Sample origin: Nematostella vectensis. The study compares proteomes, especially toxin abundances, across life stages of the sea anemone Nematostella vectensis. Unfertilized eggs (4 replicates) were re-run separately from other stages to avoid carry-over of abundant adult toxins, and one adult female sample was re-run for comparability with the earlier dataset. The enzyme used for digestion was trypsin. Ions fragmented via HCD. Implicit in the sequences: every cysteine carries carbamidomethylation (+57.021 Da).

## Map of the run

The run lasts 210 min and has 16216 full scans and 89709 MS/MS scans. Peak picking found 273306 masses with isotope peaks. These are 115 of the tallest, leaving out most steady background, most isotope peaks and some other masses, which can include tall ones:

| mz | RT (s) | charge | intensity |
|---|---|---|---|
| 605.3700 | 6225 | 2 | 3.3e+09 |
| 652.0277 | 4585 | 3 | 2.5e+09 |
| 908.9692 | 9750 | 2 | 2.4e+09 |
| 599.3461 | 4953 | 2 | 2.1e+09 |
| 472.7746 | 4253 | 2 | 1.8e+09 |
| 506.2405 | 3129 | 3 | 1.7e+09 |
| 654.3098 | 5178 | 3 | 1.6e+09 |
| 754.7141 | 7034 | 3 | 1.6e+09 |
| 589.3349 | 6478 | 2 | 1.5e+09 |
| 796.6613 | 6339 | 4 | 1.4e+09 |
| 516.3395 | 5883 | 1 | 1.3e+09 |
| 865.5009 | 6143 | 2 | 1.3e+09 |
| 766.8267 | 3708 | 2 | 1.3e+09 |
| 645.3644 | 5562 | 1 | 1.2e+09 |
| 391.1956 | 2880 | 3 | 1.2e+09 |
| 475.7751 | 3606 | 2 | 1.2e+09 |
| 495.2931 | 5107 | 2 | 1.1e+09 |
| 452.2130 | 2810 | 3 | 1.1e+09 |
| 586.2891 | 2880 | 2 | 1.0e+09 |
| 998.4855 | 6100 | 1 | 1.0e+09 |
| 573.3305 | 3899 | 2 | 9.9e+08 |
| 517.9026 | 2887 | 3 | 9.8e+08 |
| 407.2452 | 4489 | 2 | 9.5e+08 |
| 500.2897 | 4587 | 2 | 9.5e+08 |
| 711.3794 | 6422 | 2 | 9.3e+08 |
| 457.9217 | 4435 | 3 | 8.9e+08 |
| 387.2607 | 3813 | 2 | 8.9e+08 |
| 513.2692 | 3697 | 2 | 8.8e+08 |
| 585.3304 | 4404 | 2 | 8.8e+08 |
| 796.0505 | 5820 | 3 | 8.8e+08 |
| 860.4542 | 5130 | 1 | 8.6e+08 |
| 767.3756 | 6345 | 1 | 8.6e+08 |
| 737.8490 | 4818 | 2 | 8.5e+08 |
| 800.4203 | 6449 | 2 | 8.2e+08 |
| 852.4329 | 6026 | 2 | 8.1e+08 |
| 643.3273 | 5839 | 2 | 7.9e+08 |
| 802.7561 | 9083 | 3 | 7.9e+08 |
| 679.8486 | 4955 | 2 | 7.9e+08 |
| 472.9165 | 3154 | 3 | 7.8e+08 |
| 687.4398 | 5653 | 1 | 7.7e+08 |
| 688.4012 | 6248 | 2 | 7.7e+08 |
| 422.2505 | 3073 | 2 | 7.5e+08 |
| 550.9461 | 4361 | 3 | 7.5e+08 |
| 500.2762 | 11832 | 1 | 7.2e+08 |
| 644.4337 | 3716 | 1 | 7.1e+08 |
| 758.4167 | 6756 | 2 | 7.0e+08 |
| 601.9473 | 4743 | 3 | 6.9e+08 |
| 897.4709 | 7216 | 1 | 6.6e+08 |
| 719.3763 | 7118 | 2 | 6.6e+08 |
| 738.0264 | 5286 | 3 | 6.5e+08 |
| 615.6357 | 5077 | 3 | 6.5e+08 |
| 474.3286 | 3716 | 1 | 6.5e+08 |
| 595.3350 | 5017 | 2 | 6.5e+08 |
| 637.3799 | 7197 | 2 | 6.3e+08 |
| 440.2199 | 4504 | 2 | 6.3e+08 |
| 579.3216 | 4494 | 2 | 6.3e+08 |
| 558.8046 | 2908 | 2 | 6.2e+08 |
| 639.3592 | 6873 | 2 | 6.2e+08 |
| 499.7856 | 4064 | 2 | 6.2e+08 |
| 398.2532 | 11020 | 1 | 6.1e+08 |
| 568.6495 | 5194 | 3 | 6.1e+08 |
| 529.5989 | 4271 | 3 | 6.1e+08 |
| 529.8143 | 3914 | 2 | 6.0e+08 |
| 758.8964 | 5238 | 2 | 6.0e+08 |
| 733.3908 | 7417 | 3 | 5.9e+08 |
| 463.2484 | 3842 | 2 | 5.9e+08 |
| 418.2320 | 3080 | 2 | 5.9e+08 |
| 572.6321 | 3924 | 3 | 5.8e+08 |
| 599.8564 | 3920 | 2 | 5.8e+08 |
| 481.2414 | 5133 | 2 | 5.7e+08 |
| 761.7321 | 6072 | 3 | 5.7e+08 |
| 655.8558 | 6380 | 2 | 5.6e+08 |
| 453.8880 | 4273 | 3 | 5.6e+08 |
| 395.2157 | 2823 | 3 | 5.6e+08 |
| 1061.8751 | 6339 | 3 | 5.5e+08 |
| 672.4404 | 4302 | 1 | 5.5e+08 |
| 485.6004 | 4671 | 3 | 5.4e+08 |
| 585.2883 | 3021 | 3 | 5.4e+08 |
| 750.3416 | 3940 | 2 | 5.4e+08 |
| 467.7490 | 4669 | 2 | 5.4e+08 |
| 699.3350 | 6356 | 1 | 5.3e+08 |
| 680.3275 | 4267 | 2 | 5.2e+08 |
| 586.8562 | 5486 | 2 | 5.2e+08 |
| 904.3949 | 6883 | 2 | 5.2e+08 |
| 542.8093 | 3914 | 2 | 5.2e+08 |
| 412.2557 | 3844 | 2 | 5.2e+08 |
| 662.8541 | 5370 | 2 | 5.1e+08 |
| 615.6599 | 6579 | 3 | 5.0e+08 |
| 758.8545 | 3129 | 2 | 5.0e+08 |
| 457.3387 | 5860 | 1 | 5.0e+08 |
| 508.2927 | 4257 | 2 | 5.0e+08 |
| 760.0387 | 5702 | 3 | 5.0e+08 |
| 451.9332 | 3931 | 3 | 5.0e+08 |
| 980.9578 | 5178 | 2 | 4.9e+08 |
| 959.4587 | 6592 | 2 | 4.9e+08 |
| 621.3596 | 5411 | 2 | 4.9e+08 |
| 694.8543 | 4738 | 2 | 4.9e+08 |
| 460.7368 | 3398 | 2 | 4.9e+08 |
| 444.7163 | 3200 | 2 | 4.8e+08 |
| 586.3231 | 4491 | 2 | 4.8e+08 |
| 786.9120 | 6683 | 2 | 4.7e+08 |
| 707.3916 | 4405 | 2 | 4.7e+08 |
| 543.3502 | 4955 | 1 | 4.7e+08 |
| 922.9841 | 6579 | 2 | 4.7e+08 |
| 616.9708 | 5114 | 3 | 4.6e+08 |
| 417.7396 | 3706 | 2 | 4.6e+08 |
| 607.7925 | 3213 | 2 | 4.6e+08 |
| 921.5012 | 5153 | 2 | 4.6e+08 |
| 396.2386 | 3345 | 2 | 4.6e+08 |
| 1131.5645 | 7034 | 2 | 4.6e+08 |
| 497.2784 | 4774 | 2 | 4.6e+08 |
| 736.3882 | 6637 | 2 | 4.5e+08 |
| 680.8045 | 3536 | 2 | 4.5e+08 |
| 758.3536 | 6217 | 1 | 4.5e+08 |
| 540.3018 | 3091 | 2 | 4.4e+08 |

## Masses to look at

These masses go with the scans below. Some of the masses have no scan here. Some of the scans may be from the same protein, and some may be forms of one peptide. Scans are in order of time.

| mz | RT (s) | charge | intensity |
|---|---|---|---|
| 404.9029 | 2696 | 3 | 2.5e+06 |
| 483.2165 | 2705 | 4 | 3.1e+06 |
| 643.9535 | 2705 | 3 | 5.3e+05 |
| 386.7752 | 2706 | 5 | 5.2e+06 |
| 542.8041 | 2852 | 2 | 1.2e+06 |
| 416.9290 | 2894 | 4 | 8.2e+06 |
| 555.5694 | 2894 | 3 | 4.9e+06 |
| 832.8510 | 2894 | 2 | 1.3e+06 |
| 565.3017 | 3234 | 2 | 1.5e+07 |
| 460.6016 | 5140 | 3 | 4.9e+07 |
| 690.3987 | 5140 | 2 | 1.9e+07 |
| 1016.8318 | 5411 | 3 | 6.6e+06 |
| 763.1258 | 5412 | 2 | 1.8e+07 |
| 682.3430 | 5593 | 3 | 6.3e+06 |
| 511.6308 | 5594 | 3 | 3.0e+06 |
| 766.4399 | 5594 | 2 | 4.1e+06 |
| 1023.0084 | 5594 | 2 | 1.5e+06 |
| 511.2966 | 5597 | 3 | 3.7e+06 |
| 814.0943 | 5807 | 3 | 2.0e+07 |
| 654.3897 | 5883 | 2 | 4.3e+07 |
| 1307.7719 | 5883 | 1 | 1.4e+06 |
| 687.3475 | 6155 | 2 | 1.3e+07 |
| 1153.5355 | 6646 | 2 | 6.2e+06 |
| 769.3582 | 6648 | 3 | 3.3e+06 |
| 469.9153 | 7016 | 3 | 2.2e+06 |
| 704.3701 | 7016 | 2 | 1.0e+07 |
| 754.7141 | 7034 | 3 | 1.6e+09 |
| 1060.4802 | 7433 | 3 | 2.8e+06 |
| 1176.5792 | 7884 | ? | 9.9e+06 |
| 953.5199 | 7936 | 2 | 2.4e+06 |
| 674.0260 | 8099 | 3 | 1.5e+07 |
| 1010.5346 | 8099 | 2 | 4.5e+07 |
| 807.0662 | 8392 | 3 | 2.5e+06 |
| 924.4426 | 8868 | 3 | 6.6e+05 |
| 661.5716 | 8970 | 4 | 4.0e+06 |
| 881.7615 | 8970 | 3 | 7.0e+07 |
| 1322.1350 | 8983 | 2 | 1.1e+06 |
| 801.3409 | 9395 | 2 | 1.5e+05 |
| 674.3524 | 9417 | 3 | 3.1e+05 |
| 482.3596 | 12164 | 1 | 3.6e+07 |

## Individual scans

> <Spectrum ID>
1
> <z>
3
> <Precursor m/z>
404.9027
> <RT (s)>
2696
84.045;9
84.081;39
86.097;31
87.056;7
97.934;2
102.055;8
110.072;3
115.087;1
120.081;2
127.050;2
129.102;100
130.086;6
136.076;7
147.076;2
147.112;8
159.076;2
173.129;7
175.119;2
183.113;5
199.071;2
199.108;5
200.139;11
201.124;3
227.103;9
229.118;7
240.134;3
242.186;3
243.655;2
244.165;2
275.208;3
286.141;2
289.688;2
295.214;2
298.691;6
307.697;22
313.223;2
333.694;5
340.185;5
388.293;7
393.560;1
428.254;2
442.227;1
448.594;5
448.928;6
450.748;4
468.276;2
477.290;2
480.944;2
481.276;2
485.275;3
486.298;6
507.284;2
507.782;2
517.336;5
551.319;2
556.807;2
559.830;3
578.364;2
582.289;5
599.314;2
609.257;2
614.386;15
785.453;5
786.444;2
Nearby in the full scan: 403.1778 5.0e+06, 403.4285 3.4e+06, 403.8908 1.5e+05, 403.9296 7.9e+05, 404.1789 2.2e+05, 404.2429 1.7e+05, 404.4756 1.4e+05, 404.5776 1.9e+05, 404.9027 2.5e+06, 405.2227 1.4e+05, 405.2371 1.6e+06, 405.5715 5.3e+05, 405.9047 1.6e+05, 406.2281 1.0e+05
Labelled peaks: {"y1": 147.112, "y2": 275.208, "y3": 388.293, "y4": 517.336, "y5": 614.386, "y5++": 307.697, "y7": 785.453, "y8++": 450.748, "y9++": 507.284, "b2": 200.139, "b3": 313.223, "b4": 428.254, "b5": 485.275, "b6": 599.314, "y1-H2O": 129.102, "y1-NH3": 130.086, "y5-H2O++": 298.691, "y8-NH3++": 442.227, "b2-NH3": 183.113, "b3-H2O": 295.214, "b6-NH3": 582.289, "internal LDG": 286.141, "internal PEL": 340.185, "immonium E-H2O": 84.045, "immonium K-NH3": 84.081, "immonium L/I": 86.097, "immonium N": 87.056, "immonium E": 102.055, "y9++ isotope": 507.782}
Possible identities: {"AKLDGNPELKK": "99%"}

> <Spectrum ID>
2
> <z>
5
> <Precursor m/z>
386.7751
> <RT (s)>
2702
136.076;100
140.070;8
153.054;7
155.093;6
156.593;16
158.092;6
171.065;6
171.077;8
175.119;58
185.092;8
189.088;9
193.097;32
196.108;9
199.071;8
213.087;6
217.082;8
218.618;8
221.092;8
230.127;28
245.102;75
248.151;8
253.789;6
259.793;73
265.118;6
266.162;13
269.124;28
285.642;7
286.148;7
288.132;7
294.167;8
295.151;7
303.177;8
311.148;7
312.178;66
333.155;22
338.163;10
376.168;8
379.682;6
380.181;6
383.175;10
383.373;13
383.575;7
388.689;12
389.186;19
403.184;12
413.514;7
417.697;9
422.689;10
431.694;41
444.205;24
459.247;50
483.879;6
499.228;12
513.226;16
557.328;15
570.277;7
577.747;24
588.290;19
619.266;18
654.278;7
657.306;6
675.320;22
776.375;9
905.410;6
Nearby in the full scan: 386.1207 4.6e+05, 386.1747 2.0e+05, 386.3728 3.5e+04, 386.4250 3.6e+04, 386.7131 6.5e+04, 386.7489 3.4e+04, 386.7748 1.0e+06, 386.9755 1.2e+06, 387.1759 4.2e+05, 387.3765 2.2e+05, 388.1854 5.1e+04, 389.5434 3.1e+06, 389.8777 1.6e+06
Labelled peaks: {"y1": 175.119, "y2": 312.178, "y2++": 156.593, "y3": 459.247, "y3++": 230.127, "y4": 588.290, "y5": 675.320, "y5++": 338.163, "y6": 776.375, "y6++": 388.689, "y7": 905.410, "b2": 266.162, "b7++": 403.184, "b7+++": 269.124, "b8++": 431.694, "b8+++": 288.132, "b9++": 513.226, "b10++": 577.747, "y1-NH3": 158.092, "y2-H2O": 294.167, "y2-NH3": 295.151, "y4-H2O": 570.277, "y4-H2O++": 285.642, "y5-H2O": 657.306, "y6-H2O++": 379.682, "y7-H2O++": 444.205, "b2-H2O": 248.151, "b8-H2O++": 422.689, "b11-H2O++": 619.266, "p-H2O^5": 383.175, "p-NH3^5": 383.373, "internal TS-H2O": 171.077, "internal TS": 189.088, "internal GY-CO": 193.097, "internal SE-H2O": 199.071, "internal SE": 217.082, "internal GY": 221.092, "immonium Y": 136.076, "p-NH3^5 isotope": 383.575}
Possible identities: {"HKSEGEHGYETSEFHR": "99%"}

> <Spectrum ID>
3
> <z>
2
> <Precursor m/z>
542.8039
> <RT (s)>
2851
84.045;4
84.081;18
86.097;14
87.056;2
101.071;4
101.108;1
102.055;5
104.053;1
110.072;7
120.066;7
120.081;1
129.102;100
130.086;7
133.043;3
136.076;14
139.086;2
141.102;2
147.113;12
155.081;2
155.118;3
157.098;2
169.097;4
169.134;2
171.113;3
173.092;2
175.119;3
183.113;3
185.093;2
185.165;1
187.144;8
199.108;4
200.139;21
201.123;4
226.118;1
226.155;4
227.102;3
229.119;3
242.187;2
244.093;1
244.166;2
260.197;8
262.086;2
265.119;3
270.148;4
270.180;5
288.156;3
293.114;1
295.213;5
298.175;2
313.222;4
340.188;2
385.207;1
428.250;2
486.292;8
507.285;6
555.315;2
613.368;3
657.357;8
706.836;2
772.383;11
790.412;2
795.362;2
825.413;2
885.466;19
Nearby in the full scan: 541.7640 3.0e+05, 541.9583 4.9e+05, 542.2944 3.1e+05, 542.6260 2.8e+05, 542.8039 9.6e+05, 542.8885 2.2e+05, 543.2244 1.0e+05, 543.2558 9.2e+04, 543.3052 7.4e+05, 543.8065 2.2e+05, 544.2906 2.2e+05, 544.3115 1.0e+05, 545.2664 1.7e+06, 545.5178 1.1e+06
Compared with scan 1, the neutral mass is about 128.09 Da lighter. The peaks in common include that scan's b2, b3, b4 and y1. Shifted by that mass: that scan's y3 to 260.197 (y2 here), y5 to 486.292 (y4 here), y7 to 657.357 (y6 here).
Labelled peaks: {"y1": 147.113, "y2": 260.197, "y4": 486.292, "y6": 657.357, "y7": 772.383, "y8": 885.466, "y9++": 507.285, "b2": 200.139, "b3": 313.222, "b4": 428.250, "b8": 825.413, "y1-H2O": 129.102, "y1-NH3": 130.086, "y2-H2O": 242.187, "b2-NH3": 183.113, "b3-H2O": 295.213, "internal PEL": 340.188, "immonium E-H2O": 84.045, "immonium K-NH3": 84.081, "immonium L/I": 86.097, "immonium N": 87.056, "immonium K": 101.108, "immonium E": 102.055}
Possible identities: {"AKLDGNPELK": "99%"}

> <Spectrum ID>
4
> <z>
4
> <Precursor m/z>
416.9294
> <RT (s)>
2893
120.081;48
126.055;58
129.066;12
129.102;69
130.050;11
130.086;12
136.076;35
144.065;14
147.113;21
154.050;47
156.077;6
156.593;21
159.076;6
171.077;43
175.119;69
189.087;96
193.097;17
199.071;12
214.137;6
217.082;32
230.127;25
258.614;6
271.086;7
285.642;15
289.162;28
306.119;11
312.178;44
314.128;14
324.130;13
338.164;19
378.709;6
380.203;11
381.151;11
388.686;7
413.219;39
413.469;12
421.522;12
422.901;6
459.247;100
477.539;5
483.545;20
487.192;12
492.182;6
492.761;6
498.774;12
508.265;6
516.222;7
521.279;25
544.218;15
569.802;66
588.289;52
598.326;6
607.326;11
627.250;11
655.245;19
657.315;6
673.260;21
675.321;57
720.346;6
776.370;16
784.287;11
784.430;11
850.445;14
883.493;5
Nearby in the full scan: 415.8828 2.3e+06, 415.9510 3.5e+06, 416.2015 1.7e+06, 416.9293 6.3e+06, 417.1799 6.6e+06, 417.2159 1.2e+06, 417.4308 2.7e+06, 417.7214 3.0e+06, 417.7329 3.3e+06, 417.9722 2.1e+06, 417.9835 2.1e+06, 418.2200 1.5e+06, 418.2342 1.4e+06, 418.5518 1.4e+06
Against scan 2, this peptide measures about 265.15 Da lighter. The peaks in common include that scan's y2++, y3, y3++, y4, y5, y5++, y6 and y6++.
Labelled peaks: {"y1": 175.119, "y2": 312.178, "y2++": 156.593, "y3": 459.247, "y3++": 230.127, "y4": 588.289, "y5": 675.321, "y5++": 338.164, "y6": 776.370, "y6++": 388.686, "y10+++": 421.522, "y12+++": 483.545, "b2": 217.082, "y4-H2O++": 285.642, "y5-H2O": 657.315, "b2-H2O": 199.071, "a2": 189.087, "internal GEH-H2O": 306.119, "internal GEH": 324.130, "internal GEHG": 381.151, "internal EHGY": 487.192, "immonium F": 120.081, "immonium Y": 136.076}
Possible identities: {"SEGEHGYETSEFHR": "99%"}

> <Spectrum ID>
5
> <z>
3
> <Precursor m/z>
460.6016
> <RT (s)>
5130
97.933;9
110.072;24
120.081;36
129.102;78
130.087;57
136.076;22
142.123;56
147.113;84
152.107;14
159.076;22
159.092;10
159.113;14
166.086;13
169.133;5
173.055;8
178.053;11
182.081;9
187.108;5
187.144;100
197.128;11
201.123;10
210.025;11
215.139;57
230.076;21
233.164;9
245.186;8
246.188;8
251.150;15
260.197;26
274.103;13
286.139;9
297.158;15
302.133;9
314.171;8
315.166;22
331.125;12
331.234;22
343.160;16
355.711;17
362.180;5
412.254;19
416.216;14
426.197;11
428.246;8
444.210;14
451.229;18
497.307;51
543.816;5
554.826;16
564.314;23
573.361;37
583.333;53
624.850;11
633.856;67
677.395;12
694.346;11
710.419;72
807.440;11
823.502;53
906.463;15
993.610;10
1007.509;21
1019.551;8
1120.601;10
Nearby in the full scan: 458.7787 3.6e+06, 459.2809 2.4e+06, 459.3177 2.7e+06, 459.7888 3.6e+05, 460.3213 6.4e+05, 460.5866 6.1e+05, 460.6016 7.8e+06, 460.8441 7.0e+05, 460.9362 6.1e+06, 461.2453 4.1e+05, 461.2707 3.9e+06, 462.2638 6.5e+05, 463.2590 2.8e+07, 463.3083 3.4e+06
Labelled peaks: {"y1": 147.113, "y2": 260.197, "y3": 331.234, "y5": 573.361, "y6": 710.419, "y6++": 355.711, "y7": 823.502, "y7++": 412.254, "y9": 993.610, "y9++": 497.307, "y10++": 554.826, "y11++": 583.333, "y12++": 633.856, "b2": 215.139, "b5": 444.210, "b8": 807.440, "b11": 1120.601, "y1-H2O": 129.102, "y1-NH3": 130.087, "y12-H2O++": 624.850, "b2-H2O": 197.128, "b5-H2O": 426.197, "a2": 187.144, "a5": 416.216, "internal TG": 159.076, "internal GD": 173.055, "internal GDG": 230.076, "internal LH": 251.150, "internal TGD": 274.103, "internal DGL": 286.139, "internal IEA": 314.171, "internal TGDG": 331.125, "internal GDGL": 343.160, "internal HIEA": 451.229, "immonium H": 110.072}
Possible identities: {"ITGDGLLHIEALK": "99%"}

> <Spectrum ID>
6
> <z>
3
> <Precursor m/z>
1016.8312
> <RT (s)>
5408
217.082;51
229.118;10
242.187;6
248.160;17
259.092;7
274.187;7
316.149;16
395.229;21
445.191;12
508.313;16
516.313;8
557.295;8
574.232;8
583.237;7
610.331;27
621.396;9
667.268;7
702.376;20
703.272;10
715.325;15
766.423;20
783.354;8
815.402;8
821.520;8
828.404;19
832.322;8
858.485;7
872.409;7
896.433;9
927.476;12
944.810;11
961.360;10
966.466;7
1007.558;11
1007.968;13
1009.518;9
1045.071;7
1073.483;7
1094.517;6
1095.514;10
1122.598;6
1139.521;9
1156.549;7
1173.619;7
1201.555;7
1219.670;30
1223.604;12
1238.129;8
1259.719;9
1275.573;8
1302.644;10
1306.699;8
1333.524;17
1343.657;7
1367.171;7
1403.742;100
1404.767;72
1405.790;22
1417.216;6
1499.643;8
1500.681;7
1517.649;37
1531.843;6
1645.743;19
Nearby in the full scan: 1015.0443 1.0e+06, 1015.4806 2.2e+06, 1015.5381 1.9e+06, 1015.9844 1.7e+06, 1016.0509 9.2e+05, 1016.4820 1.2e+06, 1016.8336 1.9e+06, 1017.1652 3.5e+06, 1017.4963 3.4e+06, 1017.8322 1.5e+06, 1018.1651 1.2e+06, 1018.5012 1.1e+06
Labelled peaks: {"y2": 248.160, "y3": 395.229, "y4": 508.313, "y5": 621.396, "y7": 821.520, "y10": 1122.598, "y11": 1219.670, "y11++": 610.331, "y12": 1306.699, "y13": 1403.742, "y13++": 702.376, "y14": 1531.843, "y14++": 766.423, "y16++": 858.485, "y21++": 1173.619, "y22++": 1238.129, "y23++": 1302.644, "y24++": 1367.171, "y25+++": 944.810, "b2": 217.082, "b3": 316.149, "b4": 445.191, "b5": 574.232, "b6": 703.272, "b7": 832.322, "b8": 961.360, "b11": 1333.524, "b11++": 667.268, "b13": 1517.649, "b14": 1645.743, "b13-H2O": 1499.643, "internal EV": 229.118, "internal LK": 242.187, "internal EE": 259.092, "internal PSPDAD": 583.237}
Possible identities: {"SEVEEEEEKEDALKPSPDADTVILFTK": "99%"}

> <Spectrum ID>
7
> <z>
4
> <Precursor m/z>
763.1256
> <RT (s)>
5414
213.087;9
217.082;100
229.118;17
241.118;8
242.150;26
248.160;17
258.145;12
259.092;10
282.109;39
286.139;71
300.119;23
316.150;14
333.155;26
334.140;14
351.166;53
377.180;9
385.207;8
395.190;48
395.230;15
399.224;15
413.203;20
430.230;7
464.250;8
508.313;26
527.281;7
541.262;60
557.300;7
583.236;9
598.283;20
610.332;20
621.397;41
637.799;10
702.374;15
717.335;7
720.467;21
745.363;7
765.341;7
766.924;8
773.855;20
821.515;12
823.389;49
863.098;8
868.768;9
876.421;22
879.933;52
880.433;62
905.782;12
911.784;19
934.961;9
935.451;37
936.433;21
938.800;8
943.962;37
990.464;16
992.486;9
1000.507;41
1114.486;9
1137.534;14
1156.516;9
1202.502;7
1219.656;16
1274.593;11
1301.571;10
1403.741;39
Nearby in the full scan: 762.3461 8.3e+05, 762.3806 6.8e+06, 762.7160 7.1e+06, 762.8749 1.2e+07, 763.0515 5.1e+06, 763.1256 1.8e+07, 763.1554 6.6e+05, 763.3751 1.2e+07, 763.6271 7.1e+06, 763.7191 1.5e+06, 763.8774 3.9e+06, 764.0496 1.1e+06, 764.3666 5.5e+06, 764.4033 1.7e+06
Labelled peaks: {"y2": 248.160, "y3": 395.230, "y4": 508.313, "y5": 621.397, "y6": 720.467, "y7": 821.515, "y11": 1219.656, "y11++": 610.332, "y13": 1403.741, "y13++": 702.374, "y23+++": 868.768, "y24+++": 911.784, "b2": 217.082, "b3": 316.150, "b20++": 1114.486, "internal SPD-H2O": 282.109, "internal SPD": 300.119, "internal PSPDAD": 583.236}
Possible identities: {"SEVEEEEEKEDALKPSPDADTVILFTK via the M+1 peak": "90%"}

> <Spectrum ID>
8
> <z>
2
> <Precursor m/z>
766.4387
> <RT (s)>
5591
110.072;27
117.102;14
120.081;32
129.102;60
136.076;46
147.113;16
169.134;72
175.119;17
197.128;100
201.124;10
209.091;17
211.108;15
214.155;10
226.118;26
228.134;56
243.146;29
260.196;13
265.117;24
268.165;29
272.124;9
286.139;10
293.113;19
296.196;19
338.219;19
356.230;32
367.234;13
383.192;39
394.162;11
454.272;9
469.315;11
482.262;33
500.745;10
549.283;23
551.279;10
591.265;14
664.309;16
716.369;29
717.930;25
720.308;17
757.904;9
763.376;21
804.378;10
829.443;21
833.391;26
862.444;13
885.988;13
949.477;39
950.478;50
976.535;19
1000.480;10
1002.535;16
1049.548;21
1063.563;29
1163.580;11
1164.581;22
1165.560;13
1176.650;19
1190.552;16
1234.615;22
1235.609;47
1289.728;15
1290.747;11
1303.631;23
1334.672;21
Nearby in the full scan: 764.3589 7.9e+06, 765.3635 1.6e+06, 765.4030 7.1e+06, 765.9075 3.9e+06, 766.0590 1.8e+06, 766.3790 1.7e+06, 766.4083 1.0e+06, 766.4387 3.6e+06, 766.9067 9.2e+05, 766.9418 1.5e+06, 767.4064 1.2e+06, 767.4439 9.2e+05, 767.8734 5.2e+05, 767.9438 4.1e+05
Labelled peaks: {"y1": 147.113, "y2": 260.196, "y8": 976.535, "y9": 1063.563, "y10": 1176.650, "y11": 1289.728, "b2": 243.146, "b3": 356.230, "b4": 469.315, "y1-H2O": 129.102, "y7-NH3": 862.444, "b2-NH3": 226.118, "b3-H2O": 338.219, "immonium Y": 136.076}
Possible identities: {"NKLISPYLDLDIK": "99%"}
Looks chimeric with: VPVADVSVVDLTCR (2+), giving y1 175.119, b2 197.128, b3 296.196, b4 367.234, b5 482.262, y4 549.283, y5 664.309, y6 763.376, y8 949.477, y10 1163.580, y11 1234.615

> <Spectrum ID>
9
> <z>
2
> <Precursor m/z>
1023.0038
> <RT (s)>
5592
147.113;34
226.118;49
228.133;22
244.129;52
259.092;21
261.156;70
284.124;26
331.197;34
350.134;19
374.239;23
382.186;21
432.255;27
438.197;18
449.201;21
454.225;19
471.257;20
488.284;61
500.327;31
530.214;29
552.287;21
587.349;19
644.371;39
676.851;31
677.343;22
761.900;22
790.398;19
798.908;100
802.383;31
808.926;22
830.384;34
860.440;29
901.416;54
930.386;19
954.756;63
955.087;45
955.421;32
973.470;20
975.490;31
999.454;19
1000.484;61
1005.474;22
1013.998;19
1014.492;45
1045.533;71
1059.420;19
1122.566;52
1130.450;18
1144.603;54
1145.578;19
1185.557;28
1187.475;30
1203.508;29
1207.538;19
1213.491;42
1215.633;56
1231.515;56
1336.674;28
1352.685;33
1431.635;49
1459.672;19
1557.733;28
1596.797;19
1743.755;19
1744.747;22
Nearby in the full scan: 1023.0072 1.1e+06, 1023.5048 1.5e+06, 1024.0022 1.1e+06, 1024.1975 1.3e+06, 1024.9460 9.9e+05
Labelled peaks: {"y1": 147.113, "y2": 261.156, "y3": 374.239, "y4": 488.284, "y5": 587.349, "y6": 644.371, "y8": 860.440, "y10": 1045.533, "y11": 1144.603, "y12": 1215.633, "y13": 1352.685, "y13++": 676.851, "y15": 1596.797, "y15++": 798.908, "y18++": 973.470, "b4": 449.201, "b7": 830.384, "b8": 901.416, "b9": 1000.484, "b11": 1185.557, "b15": 1557.733, "y2-NH3": 244.129, "y4-NH3": 471.257, "y15-NH3++": 790.398, "a7": 802.383, "p-H2O++": 1013.998, "p-NH3++": 1014.492, "internal NL": 228.133, "internal SFD": 350.134, "internal PFH": 382.186}
Possible identities: {"VSFDPFHAVGQSEGVNLNK": "99%"}

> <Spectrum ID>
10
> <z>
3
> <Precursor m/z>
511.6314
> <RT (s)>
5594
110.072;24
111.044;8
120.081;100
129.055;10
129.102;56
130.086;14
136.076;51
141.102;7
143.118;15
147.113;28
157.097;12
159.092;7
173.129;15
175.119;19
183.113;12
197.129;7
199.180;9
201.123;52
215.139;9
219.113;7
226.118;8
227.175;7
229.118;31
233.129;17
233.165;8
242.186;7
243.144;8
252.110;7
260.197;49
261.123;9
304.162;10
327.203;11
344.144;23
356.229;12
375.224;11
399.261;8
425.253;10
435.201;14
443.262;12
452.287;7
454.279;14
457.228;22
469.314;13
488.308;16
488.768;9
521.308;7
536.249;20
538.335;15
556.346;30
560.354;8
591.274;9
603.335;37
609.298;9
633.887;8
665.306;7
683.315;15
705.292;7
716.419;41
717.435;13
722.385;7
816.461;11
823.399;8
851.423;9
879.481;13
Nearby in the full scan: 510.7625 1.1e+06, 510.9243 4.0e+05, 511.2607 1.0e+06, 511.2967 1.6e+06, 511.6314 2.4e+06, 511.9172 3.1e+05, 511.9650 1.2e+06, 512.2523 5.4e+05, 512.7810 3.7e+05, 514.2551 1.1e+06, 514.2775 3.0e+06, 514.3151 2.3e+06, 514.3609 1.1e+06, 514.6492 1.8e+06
Labelled peaks: {"y1": 147.113, "y2": 260.197, "y3": 375.224, "y4": 488.308, "y5": 603.335, "y6": 716.419, "y7": 879.481, "y8++": 488.768, "b2": 243.144, "b3": 356.229, "b4": 469.314, "b5": 556.346, "b6++": 327.203, "b7": 816.461, "y1-H2O": 129.102, "y1-NH3": 130.086, "y2-H2O": 242.186, "b2-NH3": 226.118, "b4-NH3": 452.287, "b5-H2O": 538.335, "internal DLD": 344.144, "internal LDLD": 457.228, "immonium Y": 136.076}
Possible identities: {"NKLISPYLDLDIK via the M+1 peak": "99%"}

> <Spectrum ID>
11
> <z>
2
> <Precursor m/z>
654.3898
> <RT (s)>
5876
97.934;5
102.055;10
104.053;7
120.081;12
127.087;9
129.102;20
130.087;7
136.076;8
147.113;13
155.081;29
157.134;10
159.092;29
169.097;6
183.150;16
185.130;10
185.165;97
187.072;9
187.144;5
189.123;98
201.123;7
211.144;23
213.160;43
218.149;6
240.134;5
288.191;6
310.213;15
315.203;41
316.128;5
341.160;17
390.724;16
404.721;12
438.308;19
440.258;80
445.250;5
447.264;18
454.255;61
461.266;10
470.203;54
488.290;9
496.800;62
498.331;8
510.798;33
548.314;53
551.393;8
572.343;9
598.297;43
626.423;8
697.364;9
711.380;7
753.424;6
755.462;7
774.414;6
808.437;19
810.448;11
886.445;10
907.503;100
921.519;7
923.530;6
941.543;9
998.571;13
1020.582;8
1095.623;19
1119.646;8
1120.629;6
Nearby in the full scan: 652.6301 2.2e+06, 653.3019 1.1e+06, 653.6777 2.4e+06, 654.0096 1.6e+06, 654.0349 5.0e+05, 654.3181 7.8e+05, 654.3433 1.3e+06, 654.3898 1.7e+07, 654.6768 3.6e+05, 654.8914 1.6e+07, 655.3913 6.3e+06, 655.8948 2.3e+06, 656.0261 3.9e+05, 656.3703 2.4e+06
Labelled peaks: {"y2": 189.123, "y3": 288.191, "y5": 498.331, "y6": 626.423, "y7": 755.462, "y8": 941.543, "y9": 998.571, "y10": 1095.623, "y10++": 548.314, "b2": 213.160, "b3": 310.213, "b7": 810.448, "b8": 907.503, "b8++": 454.255, "b9": 1020.582, "b9++": 510.798, "b10": 1119.646, "y8-H2O": 923.530, "b8-H2O++": 445.250, "a2": 185.165, "internal PG-CO": 127.087, "internal PG": 155.081, "internal PI-CO": 183.150, "internal PI": 211.144, "internal WE": 316.128, "internal PGW": 341.160, "internal KPIV": 438.308, "internal PGWE": 470.203, "internal PGWEK": 598.297, "immonium E": 102.055, "immonium W": 159.092}
Possible identities: {"LVPGWEKPIVIG": "99%"}

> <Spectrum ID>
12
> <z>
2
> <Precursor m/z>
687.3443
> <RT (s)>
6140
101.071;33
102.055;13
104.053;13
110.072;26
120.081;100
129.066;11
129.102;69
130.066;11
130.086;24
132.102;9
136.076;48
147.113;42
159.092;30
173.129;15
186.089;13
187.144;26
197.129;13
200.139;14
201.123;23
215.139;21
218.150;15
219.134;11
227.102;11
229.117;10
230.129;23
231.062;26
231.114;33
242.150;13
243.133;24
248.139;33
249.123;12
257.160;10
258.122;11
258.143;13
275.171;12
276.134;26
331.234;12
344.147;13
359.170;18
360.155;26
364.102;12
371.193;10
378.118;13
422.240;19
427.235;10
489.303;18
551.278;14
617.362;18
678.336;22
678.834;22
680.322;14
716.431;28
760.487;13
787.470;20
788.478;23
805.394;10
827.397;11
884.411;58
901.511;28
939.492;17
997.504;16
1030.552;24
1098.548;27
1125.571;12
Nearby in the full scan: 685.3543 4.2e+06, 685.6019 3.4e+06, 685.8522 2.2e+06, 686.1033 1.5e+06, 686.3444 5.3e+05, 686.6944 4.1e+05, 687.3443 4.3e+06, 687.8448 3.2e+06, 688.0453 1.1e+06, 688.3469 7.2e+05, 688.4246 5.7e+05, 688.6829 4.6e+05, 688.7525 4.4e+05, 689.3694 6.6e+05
Labelled peaks: {"y1": 147.113, "y2": 275.171, "y3": 422.240, "y4": 551.278, "y5": 680.322, "y6": 827.397, "y7": 884.411, "y8": 997.504, "y9": 1098.548, "b2": 276.134, "y1-H2O": 129.102, "y1-NH3": 130.086, "y2-H2O": 257.160, "y2-NH3": 258.143, "b2-H2O": 258.122, "b3-H2O": 359.170, "b3-NH3": 360.155, "b7-H2O": 805.394, "a1": 101.071, "a2": 248.139, "p-H2O++": 678.336, "p-NH3++": 678.834, "internal TL-CO": 187.144, "internal TL-H2O": 197.129, "internal TL": 215.139, "internal FT-H2O": 231.114, "internal FT": 249.123, "immonium E": 102.055, "immonium F": 120.081}
Possible identities: {"QFTLGFEEFQK": "90%"}

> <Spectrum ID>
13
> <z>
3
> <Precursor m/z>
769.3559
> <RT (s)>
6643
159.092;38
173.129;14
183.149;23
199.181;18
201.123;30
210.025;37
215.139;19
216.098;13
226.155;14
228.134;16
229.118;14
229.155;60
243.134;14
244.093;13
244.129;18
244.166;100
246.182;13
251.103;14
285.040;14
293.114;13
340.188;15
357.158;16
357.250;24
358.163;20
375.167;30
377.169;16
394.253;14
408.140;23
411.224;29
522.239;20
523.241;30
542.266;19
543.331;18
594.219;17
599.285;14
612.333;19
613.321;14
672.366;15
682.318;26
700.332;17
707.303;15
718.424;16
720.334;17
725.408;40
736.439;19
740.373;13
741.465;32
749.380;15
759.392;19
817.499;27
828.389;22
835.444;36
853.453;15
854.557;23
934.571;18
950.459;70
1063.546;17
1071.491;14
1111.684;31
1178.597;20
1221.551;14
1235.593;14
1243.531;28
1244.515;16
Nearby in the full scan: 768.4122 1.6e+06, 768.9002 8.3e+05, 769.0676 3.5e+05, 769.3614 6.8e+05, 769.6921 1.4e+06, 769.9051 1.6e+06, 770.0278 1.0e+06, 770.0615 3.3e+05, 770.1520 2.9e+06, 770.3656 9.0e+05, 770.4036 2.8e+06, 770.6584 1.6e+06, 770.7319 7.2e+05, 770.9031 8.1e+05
Labelled peaks: {"y2": 244.166, "y3": 357.250, "y4": 543.331, "y5": 672.366, "y6": 835.444, "y7": 950.459, "y8": 1063.546, "y10": 1235.593, "b4": 411.224, "b5": 542.266, "b6": 599.285, "b7": 700.332, "b8": 828.389, "b10": 1071.491, "b12": 1243.531, "y2-H2O": 226.155, "b7-H2O": 682.318, "internal PIE": 340.188, "internal DYE": 408.140, "internal DYEW": 594.219, "immonium W": 159.092}
Possible identities: {"APIEMGTQQDGDIDYEWLPK": "90%"}

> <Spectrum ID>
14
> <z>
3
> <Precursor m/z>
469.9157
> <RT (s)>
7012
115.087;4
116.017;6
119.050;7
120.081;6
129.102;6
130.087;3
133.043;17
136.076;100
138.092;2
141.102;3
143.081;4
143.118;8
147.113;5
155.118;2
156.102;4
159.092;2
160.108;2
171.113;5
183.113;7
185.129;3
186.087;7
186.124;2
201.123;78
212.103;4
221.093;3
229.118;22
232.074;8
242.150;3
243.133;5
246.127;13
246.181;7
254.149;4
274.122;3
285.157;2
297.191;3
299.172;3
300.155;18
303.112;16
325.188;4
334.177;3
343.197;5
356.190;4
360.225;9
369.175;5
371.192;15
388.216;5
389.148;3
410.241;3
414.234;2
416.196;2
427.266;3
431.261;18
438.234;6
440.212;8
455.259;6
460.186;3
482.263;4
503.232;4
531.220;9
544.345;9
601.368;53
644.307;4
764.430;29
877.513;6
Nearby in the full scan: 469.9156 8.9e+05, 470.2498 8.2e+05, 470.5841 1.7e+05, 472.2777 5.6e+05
Labelled peaks: {"y1": 147.113, "y2": 246.181, "y3": 360.225, "y4": 431.261, "y5": 544.345, "y6": 601.368, "y7": 764.430, "y8": 877.513, "b2": 229.118, "b3": 300.155, "b4": 371.192, "b5": 531.220, "b6": 644.307, "y1-H2O": 129.102, "y1-NH3": 130.087, "y3-NH3": 343.197, "y4-NH3": 414.234, "a2": 201.123, "a5": 503.232, "internal AA-CO": 115.087, "internal AA": 143.081, "internal GL-CO": 143.118, "internal GL": 171.113, "internal LA": 185.129, "internal AN": 186.087, "internal YG": 221.093, "internal AC": 232.074, "internal GLA": 242.150, "internal CI-CO": 246.127, "internal CI": 274.122, "internal ANV": 285.157, "internal LAN": 299.172, "internal AAC": 303.112, "internal IYG": 334.177, "internal GLAN": 356.190, "internal LAAC": 416.196, "immonium C(cam)": 133.043, "immonium Y": 136.076}
Possible identities: {"DLAACIYGLANVK": "99%"}

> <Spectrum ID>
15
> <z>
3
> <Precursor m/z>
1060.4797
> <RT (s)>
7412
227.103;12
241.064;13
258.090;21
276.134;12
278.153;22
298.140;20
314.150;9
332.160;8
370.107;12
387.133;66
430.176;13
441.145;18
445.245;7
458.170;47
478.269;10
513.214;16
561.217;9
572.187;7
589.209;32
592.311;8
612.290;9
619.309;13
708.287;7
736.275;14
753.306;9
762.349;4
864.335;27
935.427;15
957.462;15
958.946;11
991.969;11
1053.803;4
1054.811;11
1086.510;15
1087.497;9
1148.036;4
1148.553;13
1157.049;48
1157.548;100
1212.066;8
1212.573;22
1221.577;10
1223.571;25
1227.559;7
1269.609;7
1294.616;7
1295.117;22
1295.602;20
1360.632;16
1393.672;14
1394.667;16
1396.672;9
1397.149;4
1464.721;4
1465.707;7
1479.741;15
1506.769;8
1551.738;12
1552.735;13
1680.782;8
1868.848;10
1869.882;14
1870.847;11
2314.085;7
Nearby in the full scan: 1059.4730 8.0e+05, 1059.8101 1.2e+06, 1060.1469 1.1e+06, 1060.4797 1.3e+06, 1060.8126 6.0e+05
Labelled peaks: nothing assigned
Possible identities: unknown

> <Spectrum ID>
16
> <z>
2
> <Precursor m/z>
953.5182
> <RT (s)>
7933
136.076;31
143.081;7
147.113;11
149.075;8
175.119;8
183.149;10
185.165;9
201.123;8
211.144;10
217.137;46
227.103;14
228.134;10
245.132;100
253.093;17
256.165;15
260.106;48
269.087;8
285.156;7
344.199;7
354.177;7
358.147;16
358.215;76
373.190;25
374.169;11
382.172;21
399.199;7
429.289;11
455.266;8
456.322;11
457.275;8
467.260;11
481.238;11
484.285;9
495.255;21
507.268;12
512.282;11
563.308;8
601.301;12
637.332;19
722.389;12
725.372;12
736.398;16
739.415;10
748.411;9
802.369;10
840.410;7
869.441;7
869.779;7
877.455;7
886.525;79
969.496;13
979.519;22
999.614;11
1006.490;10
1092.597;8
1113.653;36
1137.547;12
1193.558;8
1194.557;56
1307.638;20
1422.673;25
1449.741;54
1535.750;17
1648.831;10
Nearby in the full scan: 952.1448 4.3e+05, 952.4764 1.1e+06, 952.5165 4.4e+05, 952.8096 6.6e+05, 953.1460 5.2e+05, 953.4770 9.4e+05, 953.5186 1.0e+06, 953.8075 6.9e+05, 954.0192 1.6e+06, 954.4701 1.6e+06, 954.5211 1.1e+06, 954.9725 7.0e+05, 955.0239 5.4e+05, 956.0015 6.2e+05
Labelled peaks: {"y1": 147.113, "y4": 481.238, "y6": 637.332, "y7": 736.398, "y10": 979.519, "y11": 1092.597, "y14": 1449.741, "y14++": 725.372, "b2": 245.132, "b3": 358.215, "a2": 217.137, "internal VVG": 256.165, "immonium Y": 136.076}
Possible identities: {"MIIVPEMIGSVVGVYNGK": "99%"}

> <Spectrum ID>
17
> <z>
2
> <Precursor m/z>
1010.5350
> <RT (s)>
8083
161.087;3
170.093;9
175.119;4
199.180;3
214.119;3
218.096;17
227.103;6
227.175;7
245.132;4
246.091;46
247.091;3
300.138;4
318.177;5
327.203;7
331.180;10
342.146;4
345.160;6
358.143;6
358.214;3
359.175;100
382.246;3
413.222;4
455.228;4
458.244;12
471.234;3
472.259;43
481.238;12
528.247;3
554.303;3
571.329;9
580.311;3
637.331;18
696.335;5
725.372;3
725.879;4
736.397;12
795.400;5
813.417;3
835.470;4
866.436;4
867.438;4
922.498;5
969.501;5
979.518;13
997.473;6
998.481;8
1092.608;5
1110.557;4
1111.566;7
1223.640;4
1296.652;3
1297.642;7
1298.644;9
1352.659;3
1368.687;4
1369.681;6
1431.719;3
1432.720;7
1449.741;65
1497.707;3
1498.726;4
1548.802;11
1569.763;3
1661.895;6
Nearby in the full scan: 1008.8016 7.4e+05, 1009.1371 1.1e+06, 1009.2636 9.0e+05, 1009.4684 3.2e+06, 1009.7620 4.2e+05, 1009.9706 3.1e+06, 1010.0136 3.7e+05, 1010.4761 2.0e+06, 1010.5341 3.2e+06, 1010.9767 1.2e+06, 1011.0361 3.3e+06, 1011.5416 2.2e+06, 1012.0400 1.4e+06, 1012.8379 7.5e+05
Against scan 16, the neutral mass is about 114.03 Da heavier. Recurring here: that scan's y4, y6, y7, y10, y11, y14 and y14++. Shifted by that mass: scan 16's b2 to 359.175 (b3 here), b3 to 472.259 (b4 here).
Labelled peaks: {"y3": 318.177, "y4": 481.238, "y5": 580.311, "y6": 637.331, "y7": 736.397, "y8": 835.470, "y9": 922.498, "y10": 979.518, "y11": 1092.608, "y12": 1223.640, "y14": 1449.741, "y14++": 725.372, "y15": 1548.802, "y16": 1661.895, "b2": 246.091, "b3": 359.175, "b4": 472.259, "b5": 571.329, "y14-H2O": 1431.719, "y14-NH3": 1432.720, "b3-NH3": 342.146, "b4-NH3": 455.228, "b5-NH3": 554.303, "a2": 218.096, "a3": 331.180, "internal II-CO": 199.180, "internal PE": 227.103, "internal II": 227.175, "internal MI": 245.132, "internal PEM": 358.143, "internal MII": 358.214, "internal PEMIG": 528.247, "y14++ isotope": 725.879}
Possible identities: {"NMIIVPEMIGSVVGVYNGK": "99%"}

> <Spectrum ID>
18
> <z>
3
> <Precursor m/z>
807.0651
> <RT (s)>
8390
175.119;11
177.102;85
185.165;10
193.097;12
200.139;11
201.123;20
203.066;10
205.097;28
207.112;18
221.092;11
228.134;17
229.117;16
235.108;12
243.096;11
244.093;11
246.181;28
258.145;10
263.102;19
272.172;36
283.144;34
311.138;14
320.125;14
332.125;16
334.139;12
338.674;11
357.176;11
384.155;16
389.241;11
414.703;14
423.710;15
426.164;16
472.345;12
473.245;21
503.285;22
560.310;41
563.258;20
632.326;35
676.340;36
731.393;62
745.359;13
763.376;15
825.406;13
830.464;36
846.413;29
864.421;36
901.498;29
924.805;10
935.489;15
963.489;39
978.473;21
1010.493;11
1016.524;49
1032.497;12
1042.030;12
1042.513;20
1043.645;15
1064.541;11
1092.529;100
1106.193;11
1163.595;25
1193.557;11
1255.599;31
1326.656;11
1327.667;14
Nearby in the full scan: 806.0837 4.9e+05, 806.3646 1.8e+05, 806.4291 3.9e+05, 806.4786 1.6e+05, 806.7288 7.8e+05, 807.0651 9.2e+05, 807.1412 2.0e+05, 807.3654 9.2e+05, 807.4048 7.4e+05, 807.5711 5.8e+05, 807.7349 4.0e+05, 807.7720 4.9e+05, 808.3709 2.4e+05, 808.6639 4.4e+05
Labelled peaks: {"y3": 389.241, "y4": 503.285, "y5": 632.326, "y6": 731.393, "y7": 830.464, "y8": 901.498, "y9": 1016.524, "y10": 1163.595, "y11": 1326.656, "b4": 563.258, "b5": 676.340, "b5++": 338.674, "b6": 763.376, "b7": 864.421, "b8": 963.489, "b9": 1092.529, "b10": 1255.599, "y2-H2O": 258.145, "b6-H2O": 745.359, "b7-H2O": 846.413, "b7-H2O++": 423.710, "b8-H2O++": 473.245, "a8": 935.489, "a9": 1064.541, "internal NL-CO": 200.139, "internal LS": 201.123, "internal NL": 228.134, "internal VE": 229.117, "internal FD-CO": 235.108, "internal DQ": 244.093, "internal FD": 263.102, "internal YF-CO": 283.144, "internal YF": 311.138, "internal FDA": 334.139, "internal ENL": 357.176, "internal YFD": 426.164, "y11 isotope": 1327.667}
Possible identities: {"RDQYLSTVEYFDAVVENLEK via the M+1 peak": "99%"}

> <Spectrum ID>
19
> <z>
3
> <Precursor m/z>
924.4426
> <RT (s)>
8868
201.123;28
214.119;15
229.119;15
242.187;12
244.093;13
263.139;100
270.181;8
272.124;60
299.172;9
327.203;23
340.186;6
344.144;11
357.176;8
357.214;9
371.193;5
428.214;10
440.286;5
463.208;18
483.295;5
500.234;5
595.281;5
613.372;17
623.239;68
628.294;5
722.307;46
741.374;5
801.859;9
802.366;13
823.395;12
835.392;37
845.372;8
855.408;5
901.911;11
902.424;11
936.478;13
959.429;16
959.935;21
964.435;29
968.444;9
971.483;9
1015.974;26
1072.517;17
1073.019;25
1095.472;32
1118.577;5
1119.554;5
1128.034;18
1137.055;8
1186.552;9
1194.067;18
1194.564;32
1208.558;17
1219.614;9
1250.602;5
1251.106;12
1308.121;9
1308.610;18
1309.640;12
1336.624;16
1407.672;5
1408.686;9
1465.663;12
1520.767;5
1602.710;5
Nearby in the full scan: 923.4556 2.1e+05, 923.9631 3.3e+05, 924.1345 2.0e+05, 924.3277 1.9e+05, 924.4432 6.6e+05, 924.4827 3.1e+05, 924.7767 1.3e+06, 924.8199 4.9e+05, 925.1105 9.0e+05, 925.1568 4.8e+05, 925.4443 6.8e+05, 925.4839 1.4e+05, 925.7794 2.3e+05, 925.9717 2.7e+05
Labelled peaks: {"y3": 463.208, "y4": 623.239, "y5": 722.307, "y6": 835.392, "y7": 964.435, "y8": 1095.472, "y9": 1208.558, "y10": 1336.624, "y11": 1465.663, "y12": 1602.710, "y12++": 801.859, "y13++": 845.372, "y14++": 901.911, "y15++": 959.429, "y16++": 1015.974, "y17++": 1072.517, "y19++": 1194.067, "y20++": 1250.602, "y21++": 1308.121, "b3": 272.124, "b5": 500.234, "b6": 628.294, "b7": 741.374, "y18-NH3++": 1128.034, "internal LS": 201.123, "internal DL": 229.119, "internal DQ": 244.093, "internal DLD": 344.144, "internal LDQ": 357.176, "internal EQL": 371.193, "y12++ isotope": 802.366, "y15++ isotope": 959.935, "y17++ isotope": 1073.019, "y19++ isotope": 1194.564, "y20++ isotope": 1251.106}
Possible identities: {"GVDLDQLLDLSHEQLMELVCCRQ": "99%"}

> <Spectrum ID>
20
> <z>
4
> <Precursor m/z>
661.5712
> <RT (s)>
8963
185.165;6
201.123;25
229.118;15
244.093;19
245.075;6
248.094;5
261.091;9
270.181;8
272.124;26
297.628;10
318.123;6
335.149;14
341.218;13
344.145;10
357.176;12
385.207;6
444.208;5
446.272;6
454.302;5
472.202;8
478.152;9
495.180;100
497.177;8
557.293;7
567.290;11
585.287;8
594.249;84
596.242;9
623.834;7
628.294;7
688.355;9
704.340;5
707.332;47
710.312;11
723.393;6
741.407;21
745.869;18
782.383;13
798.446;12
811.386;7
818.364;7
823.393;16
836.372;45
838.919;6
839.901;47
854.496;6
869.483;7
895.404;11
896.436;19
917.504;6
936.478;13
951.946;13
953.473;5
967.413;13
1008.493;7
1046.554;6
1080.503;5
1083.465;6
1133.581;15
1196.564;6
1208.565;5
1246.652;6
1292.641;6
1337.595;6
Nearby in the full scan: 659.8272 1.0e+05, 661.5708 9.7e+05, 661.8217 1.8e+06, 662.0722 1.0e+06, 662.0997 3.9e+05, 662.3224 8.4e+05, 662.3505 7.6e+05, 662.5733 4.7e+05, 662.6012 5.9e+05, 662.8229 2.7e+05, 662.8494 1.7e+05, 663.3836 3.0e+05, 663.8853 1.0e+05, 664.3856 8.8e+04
Against scan 19, this peptide measures about 128.05 Da lighter. The peaks in common include that scan's b3 and b6. Shifted by that mass: scan 19's y3 to 335.149 (y2 here), y4 to 495.180 (y3 here), y5 to 594.249 (y4 here), y6 to 707.332 (y5 here), y7 to 836.372 (y6 here).
Labelled peaks: {"y2": 335.149, "y3": 495.180, "y3++": 248.094, "y4": 594.249, "y4++": 297.628, "y5": 707.332, "y6": 836.372, "y7": 967.413, "y8": 1080.503, "y9": 1208.565, "y10": 1337.595, "y14++": 895.404, "y15++": 951.946, "y16++": 1008.493, "b3": 272.124, "b4": 385.207, "b6": 628.294, "b14++": 782.383, "b15++": 838.919, "y2-NH3": 318.123, "y3-NH3": 478.152, "y6-H2O": 818.364, "internal LS": 201.123, "internal DL": 229.118, "internal DQ": 244.093, "internal ME": 261.091, "internal DLD": 344.145, "internal LDQ": 357.176, "internal DLDQ": 472.202}
Possible identities: {"GVDLDQLLDLSHEQLMELVCCR": "99%"}

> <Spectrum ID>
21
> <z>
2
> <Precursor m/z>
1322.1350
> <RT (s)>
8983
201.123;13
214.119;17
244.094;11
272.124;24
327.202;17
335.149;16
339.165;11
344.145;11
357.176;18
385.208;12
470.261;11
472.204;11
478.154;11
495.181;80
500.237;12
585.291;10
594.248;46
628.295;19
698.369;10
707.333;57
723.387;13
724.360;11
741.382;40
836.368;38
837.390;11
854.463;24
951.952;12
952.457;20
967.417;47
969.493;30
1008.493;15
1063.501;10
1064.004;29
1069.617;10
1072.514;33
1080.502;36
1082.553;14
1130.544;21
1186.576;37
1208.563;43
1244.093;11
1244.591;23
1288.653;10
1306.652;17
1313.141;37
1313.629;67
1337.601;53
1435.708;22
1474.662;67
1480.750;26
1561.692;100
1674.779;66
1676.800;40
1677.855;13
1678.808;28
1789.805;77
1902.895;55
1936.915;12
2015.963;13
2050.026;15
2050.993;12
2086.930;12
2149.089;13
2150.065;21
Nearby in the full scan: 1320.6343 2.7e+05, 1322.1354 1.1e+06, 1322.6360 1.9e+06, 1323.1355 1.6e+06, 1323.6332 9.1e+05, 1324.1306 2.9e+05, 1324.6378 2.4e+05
Same neutral mass as scan 20, at another charge and at about the same time. Shared peaks include scan 20's y5, y6, y7, y8, y9, y10, y15++ and y16++.
Labelled peaks: {"y2": 335.149, "y3": 495.181, "y4": 594.248, "y5": 707.333, "y6": 836.368, "y7": 967.417, "y8": 1080.502, "y9": 1208.563, "y10": 1337.601, "y11": 1474.662, "y12": 1561.692, "y13": 1674.779, "y14": 1789.805, "y15": 1902.895, "y15++": 951.952, "y16": 2015.963, "y16++": 1008.493, "y17++": 1072.514, "y19++": 1186.576, "y20++": 1244.093, "b3": 272.124, "b4": 385.208, "b5": 500.237, "b6": 628.295, "b7": 741.382, "b8": 854.463, "b9": 969.493, "b12": 1306.652, "b13": 1435.708, "b17": 1936.915, "b18": 2050.026, "b19": 2149.089, "y3-NH3": 478.154, "y17-NH3++": 1064.004, "b7-NH3": 724.360, "b9-NH3": 952.457, "b12-H2O": 1288.653, "p-H2O++": 1313.141, "p-NH3++": 1313.629, "internal LS": 201.123, "internal DQ": 244.094, "internal DLD": 344.145, "internal LDQ": 357.176, "internal LDQL": 470.261, "internal DLDQ": 472.204, "y20++ isotope": 1244.591}
Possible identities: {"GVDLDQLLDLSHEQLMELVCCR": "99%"}

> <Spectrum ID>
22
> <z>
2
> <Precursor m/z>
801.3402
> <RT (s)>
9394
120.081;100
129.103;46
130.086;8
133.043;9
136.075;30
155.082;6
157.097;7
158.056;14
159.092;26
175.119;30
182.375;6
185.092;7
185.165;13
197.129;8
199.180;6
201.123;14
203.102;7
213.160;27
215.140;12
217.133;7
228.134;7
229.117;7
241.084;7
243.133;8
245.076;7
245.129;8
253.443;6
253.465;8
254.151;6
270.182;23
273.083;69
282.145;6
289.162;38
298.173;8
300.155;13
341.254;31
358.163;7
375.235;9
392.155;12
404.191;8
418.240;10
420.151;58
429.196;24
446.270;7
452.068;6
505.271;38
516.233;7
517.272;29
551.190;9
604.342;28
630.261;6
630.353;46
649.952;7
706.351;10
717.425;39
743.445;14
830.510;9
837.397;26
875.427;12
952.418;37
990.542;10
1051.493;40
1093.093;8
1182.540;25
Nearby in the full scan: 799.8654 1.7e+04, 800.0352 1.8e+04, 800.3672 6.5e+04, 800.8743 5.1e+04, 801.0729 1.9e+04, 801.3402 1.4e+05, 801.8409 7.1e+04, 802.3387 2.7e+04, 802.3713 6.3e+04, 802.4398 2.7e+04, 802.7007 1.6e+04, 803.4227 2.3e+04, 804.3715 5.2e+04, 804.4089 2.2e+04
Labelled peaks: {"y1": 175.119, "y3": 375.235, "y4": 446.270, "y6": 706.351, "y7": 837.397, "y8": 952.418, "y9": 1051.493, "y10": 1182.540, "b1": 158.056, "b2": 273.083, "b3": 420.151, "b4": 551.190, "a3": 392.155, "immonium F": 120.081}
Possible identities: {"(carb)-NDFMVDMMEASLR": "85%", "other": "15%"}

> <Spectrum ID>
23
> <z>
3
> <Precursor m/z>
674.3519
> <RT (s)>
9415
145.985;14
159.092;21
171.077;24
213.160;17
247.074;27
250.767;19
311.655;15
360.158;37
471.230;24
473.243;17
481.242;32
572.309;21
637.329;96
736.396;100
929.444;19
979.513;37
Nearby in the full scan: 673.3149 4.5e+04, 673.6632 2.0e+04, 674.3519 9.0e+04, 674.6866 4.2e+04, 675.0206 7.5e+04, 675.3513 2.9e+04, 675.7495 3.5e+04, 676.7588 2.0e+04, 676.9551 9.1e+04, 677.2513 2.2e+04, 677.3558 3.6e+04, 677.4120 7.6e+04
Relative to scan 17, this peptide measures about 0.98 Da heavier. The peaks in common include scan 17's y4, y6, y7 and y10. Moved by the same mass: scan 17's b2 to 247.074, b3 to 360.158, b4 to 473.243, b5 to 572.309.
Labelled peaks: {"y4": 481.242, "y6": 637.329, "y7": 736.396, "y10": 979.513, "b2": 247.074, "b3": 360.158, "b4": 473.243, "b5": 572.309, "b8": 929.444, "internal IV": 213.160}
Possible identities: {"N(deam)MIIVPEMIGSVVGVYNGK": "98%"}

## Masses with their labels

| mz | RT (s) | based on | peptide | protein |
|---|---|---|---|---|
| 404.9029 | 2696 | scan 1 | AKLDGNPELKK | Isocitrate dehydrogenase [NADP] (A7S2F7) |
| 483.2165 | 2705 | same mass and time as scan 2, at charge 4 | HKSEGEHGYETSEFHR | SHSP domain-containing protein (A7SRS3) |
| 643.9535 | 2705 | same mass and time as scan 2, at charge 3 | HKSEGEHGYETSEFHR | SHSP domain-containing protein (A7SRS3) |
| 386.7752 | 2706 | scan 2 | HKSEGEHGYETSEFHR | SHSP domain-containing protein (A7SRS3) |
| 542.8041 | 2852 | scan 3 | AKLDGNPELK | Isocitrate dehydrogenase [NADP] (A7S2F7) |
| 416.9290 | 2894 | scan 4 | SEGEHGYETSEFHR | SHSP domain-containing protein (A7SRS3) |
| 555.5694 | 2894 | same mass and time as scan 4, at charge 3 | SEGEHGYETSEFHR | SHSP domain-containing protein (A7SRS3) |
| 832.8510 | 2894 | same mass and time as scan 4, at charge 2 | SEGEHGYETSEFHR | SHSP domain-containing protein (A7SRS3) |
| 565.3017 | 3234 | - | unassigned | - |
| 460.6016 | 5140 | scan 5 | ITGDGLLHIEALK | SHSP domain-containing protein (A7SRS3) |
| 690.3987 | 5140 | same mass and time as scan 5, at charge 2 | ITGDGLLHIEALK | SHSP domain-containing protein (A7SRS3) |
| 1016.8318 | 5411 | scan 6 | SEVEEEEEKEDALKPSPDADTVILFTK | Translocon-associated protein subunit alpha (A7RRI8) |
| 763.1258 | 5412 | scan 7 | SEVEEEEEKEDALKPSPDADTVILFTK via the M+1 peak | Translocon-associated protein subunit alpha (A7RRI8) |
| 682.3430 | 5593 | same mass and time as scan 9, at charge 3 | VSFDPFHAVGQSEGVNLNK | Uncharacterized protein (A7RPB9) |
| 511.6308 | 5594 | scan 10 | NKLISPYLDLDIK via the M+1 peak | Isocitrate dehydrogenase [NADP] (A7S2F7) |
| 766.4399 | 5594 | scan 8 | NKLISPYLDLDIK | Isocitrate dehydrogenase [NADP] (A7S2F7) |
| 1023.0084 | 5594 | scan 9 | VSFDPFHAVGQSEGVNLNK | Uncharacterized protein (A7RPB9) |
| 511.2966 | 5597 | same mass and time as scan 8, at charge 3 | NKLISPYLDLDIK | Isocitrate dehydrogenase [NADP] (A7S2F7) |
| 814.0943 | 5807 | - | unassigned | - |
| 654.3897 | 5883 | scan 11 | LVPGWEKPIVIG | Isocitrate dehydrogenase [NADP] (A7S2F7) |
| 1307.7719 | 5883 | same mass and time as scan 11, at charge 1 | LVPGWEKPIVIG | Isocitrate dehydrogenase [NADP] (A7S2F7) |
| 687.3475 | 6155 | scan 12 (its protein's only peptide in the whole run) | QFTLGFEEFQK | Presequence translocated-associated motor subunit PAM17, mitochondrial (A7S783) (rests on one peptide) |
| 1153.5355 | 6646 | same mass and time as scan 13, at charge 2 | APIEMGTQQDGDIDYEWLPK | Translocon-associated protein subunit alpha (A7RRI8) |
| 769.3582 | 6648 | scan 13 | APIEMGTQQDGDIDYEWLPK | Translocon-associated protein subunit alpha (A7RRI8) |
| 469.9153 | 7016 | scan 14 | DLAACIYGLANVK | Isocitrate dehydrogenase [NADP] (A7S2F7) |
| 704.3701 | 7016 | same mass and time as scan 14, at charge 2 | DLAACIYGLANVK | Isocitrate dehydrogenase [NADP] (A7S2F7) |
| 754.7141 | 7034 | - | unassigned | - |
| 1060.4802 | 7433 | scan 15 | unassigned | - |
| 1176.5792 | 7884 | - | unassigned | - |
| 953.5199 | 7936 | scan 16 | MIIVPEMIGSVVGVYNGK | 40S ribosomal protein S15 (A7RS93) |
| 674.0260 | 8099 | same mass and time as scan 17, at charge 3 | NMIIVPEMIGSVVGVYNGK | 40S ribosomal protein S15 (A7RS93) |
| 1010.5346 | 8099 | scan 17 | NMIIVPEMIGSVVGVYNGK | 40S ribosomal protein S15 (A7RS93) |
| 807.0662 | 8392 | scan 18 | RDQYLSTVEYFDAVVENLEK via the M+1 peak | Isocitrate dehydrogenase [NADP] (A7S2F7) |
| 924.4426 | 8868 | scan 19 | GVDLDQLLDLSHEQLMELVCCRQ | 40S ribosomal protein S15 (A7RS93) |
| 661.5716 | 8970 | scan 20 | GVDLDQLLDLSHEQLMELVCCR | 40S ribosomal protein S15 (A7RS93) |
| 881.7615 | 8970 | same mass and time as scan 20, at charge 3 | GVDLDQLLDLSHEQLMELVCCR | 40S ribosomal protein S15 (A7RS93) |
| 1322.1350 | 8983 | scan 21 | GVDLDQLLDLSHEQLMELVCCR | 40S ribosomal protein S15 (A7RS93) |
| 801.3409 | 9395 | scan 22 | (carb)-NDFMVDMMEASLR | Translocon-associated protein subunit alpha (A7RRI8) |
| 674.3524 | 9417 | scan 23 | N(deam)MIIVPEMIGSVVGVYNGK | 40S ribosomal protein S15 (A7RS93) |
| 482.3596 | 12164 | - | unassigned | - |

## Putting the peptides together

- Scans 1, 3, 8, 10, 11, 14 and 18: 6 peptides of Isocitrate dehydrogenase [NADP] (NEMVEDRAFT_v1g205753, A7S2F7). These scans cover residues 11-23, 103-114, 326-336 and 357-389 of its 392 residues.
- Scans 2, 4 and 5: 3 peptides of SHSP domain-containing protein (NEMVEDRAFT_v1g129111, A7SRS3). These scans cover residues 36-51 and 68-80 of its 84 residues.
- Scans 6, 7, 13 and 22: 3 peptides of Translocon-associated protein subunit alpha (NEMVEDRAFT_v1g90748, A7RRI8). These scans cover residues 68-94, 118-130 and 244-263 of its 291 residues.
- Scans 16, 17, 19, 20, 21 and 23: 4 peptides of 40S ribosomal protein S15 (NEMVEDRAFT_v1g181408, A7RS93). These scans cover residues 23-45 and 86-104 of its 149 residues.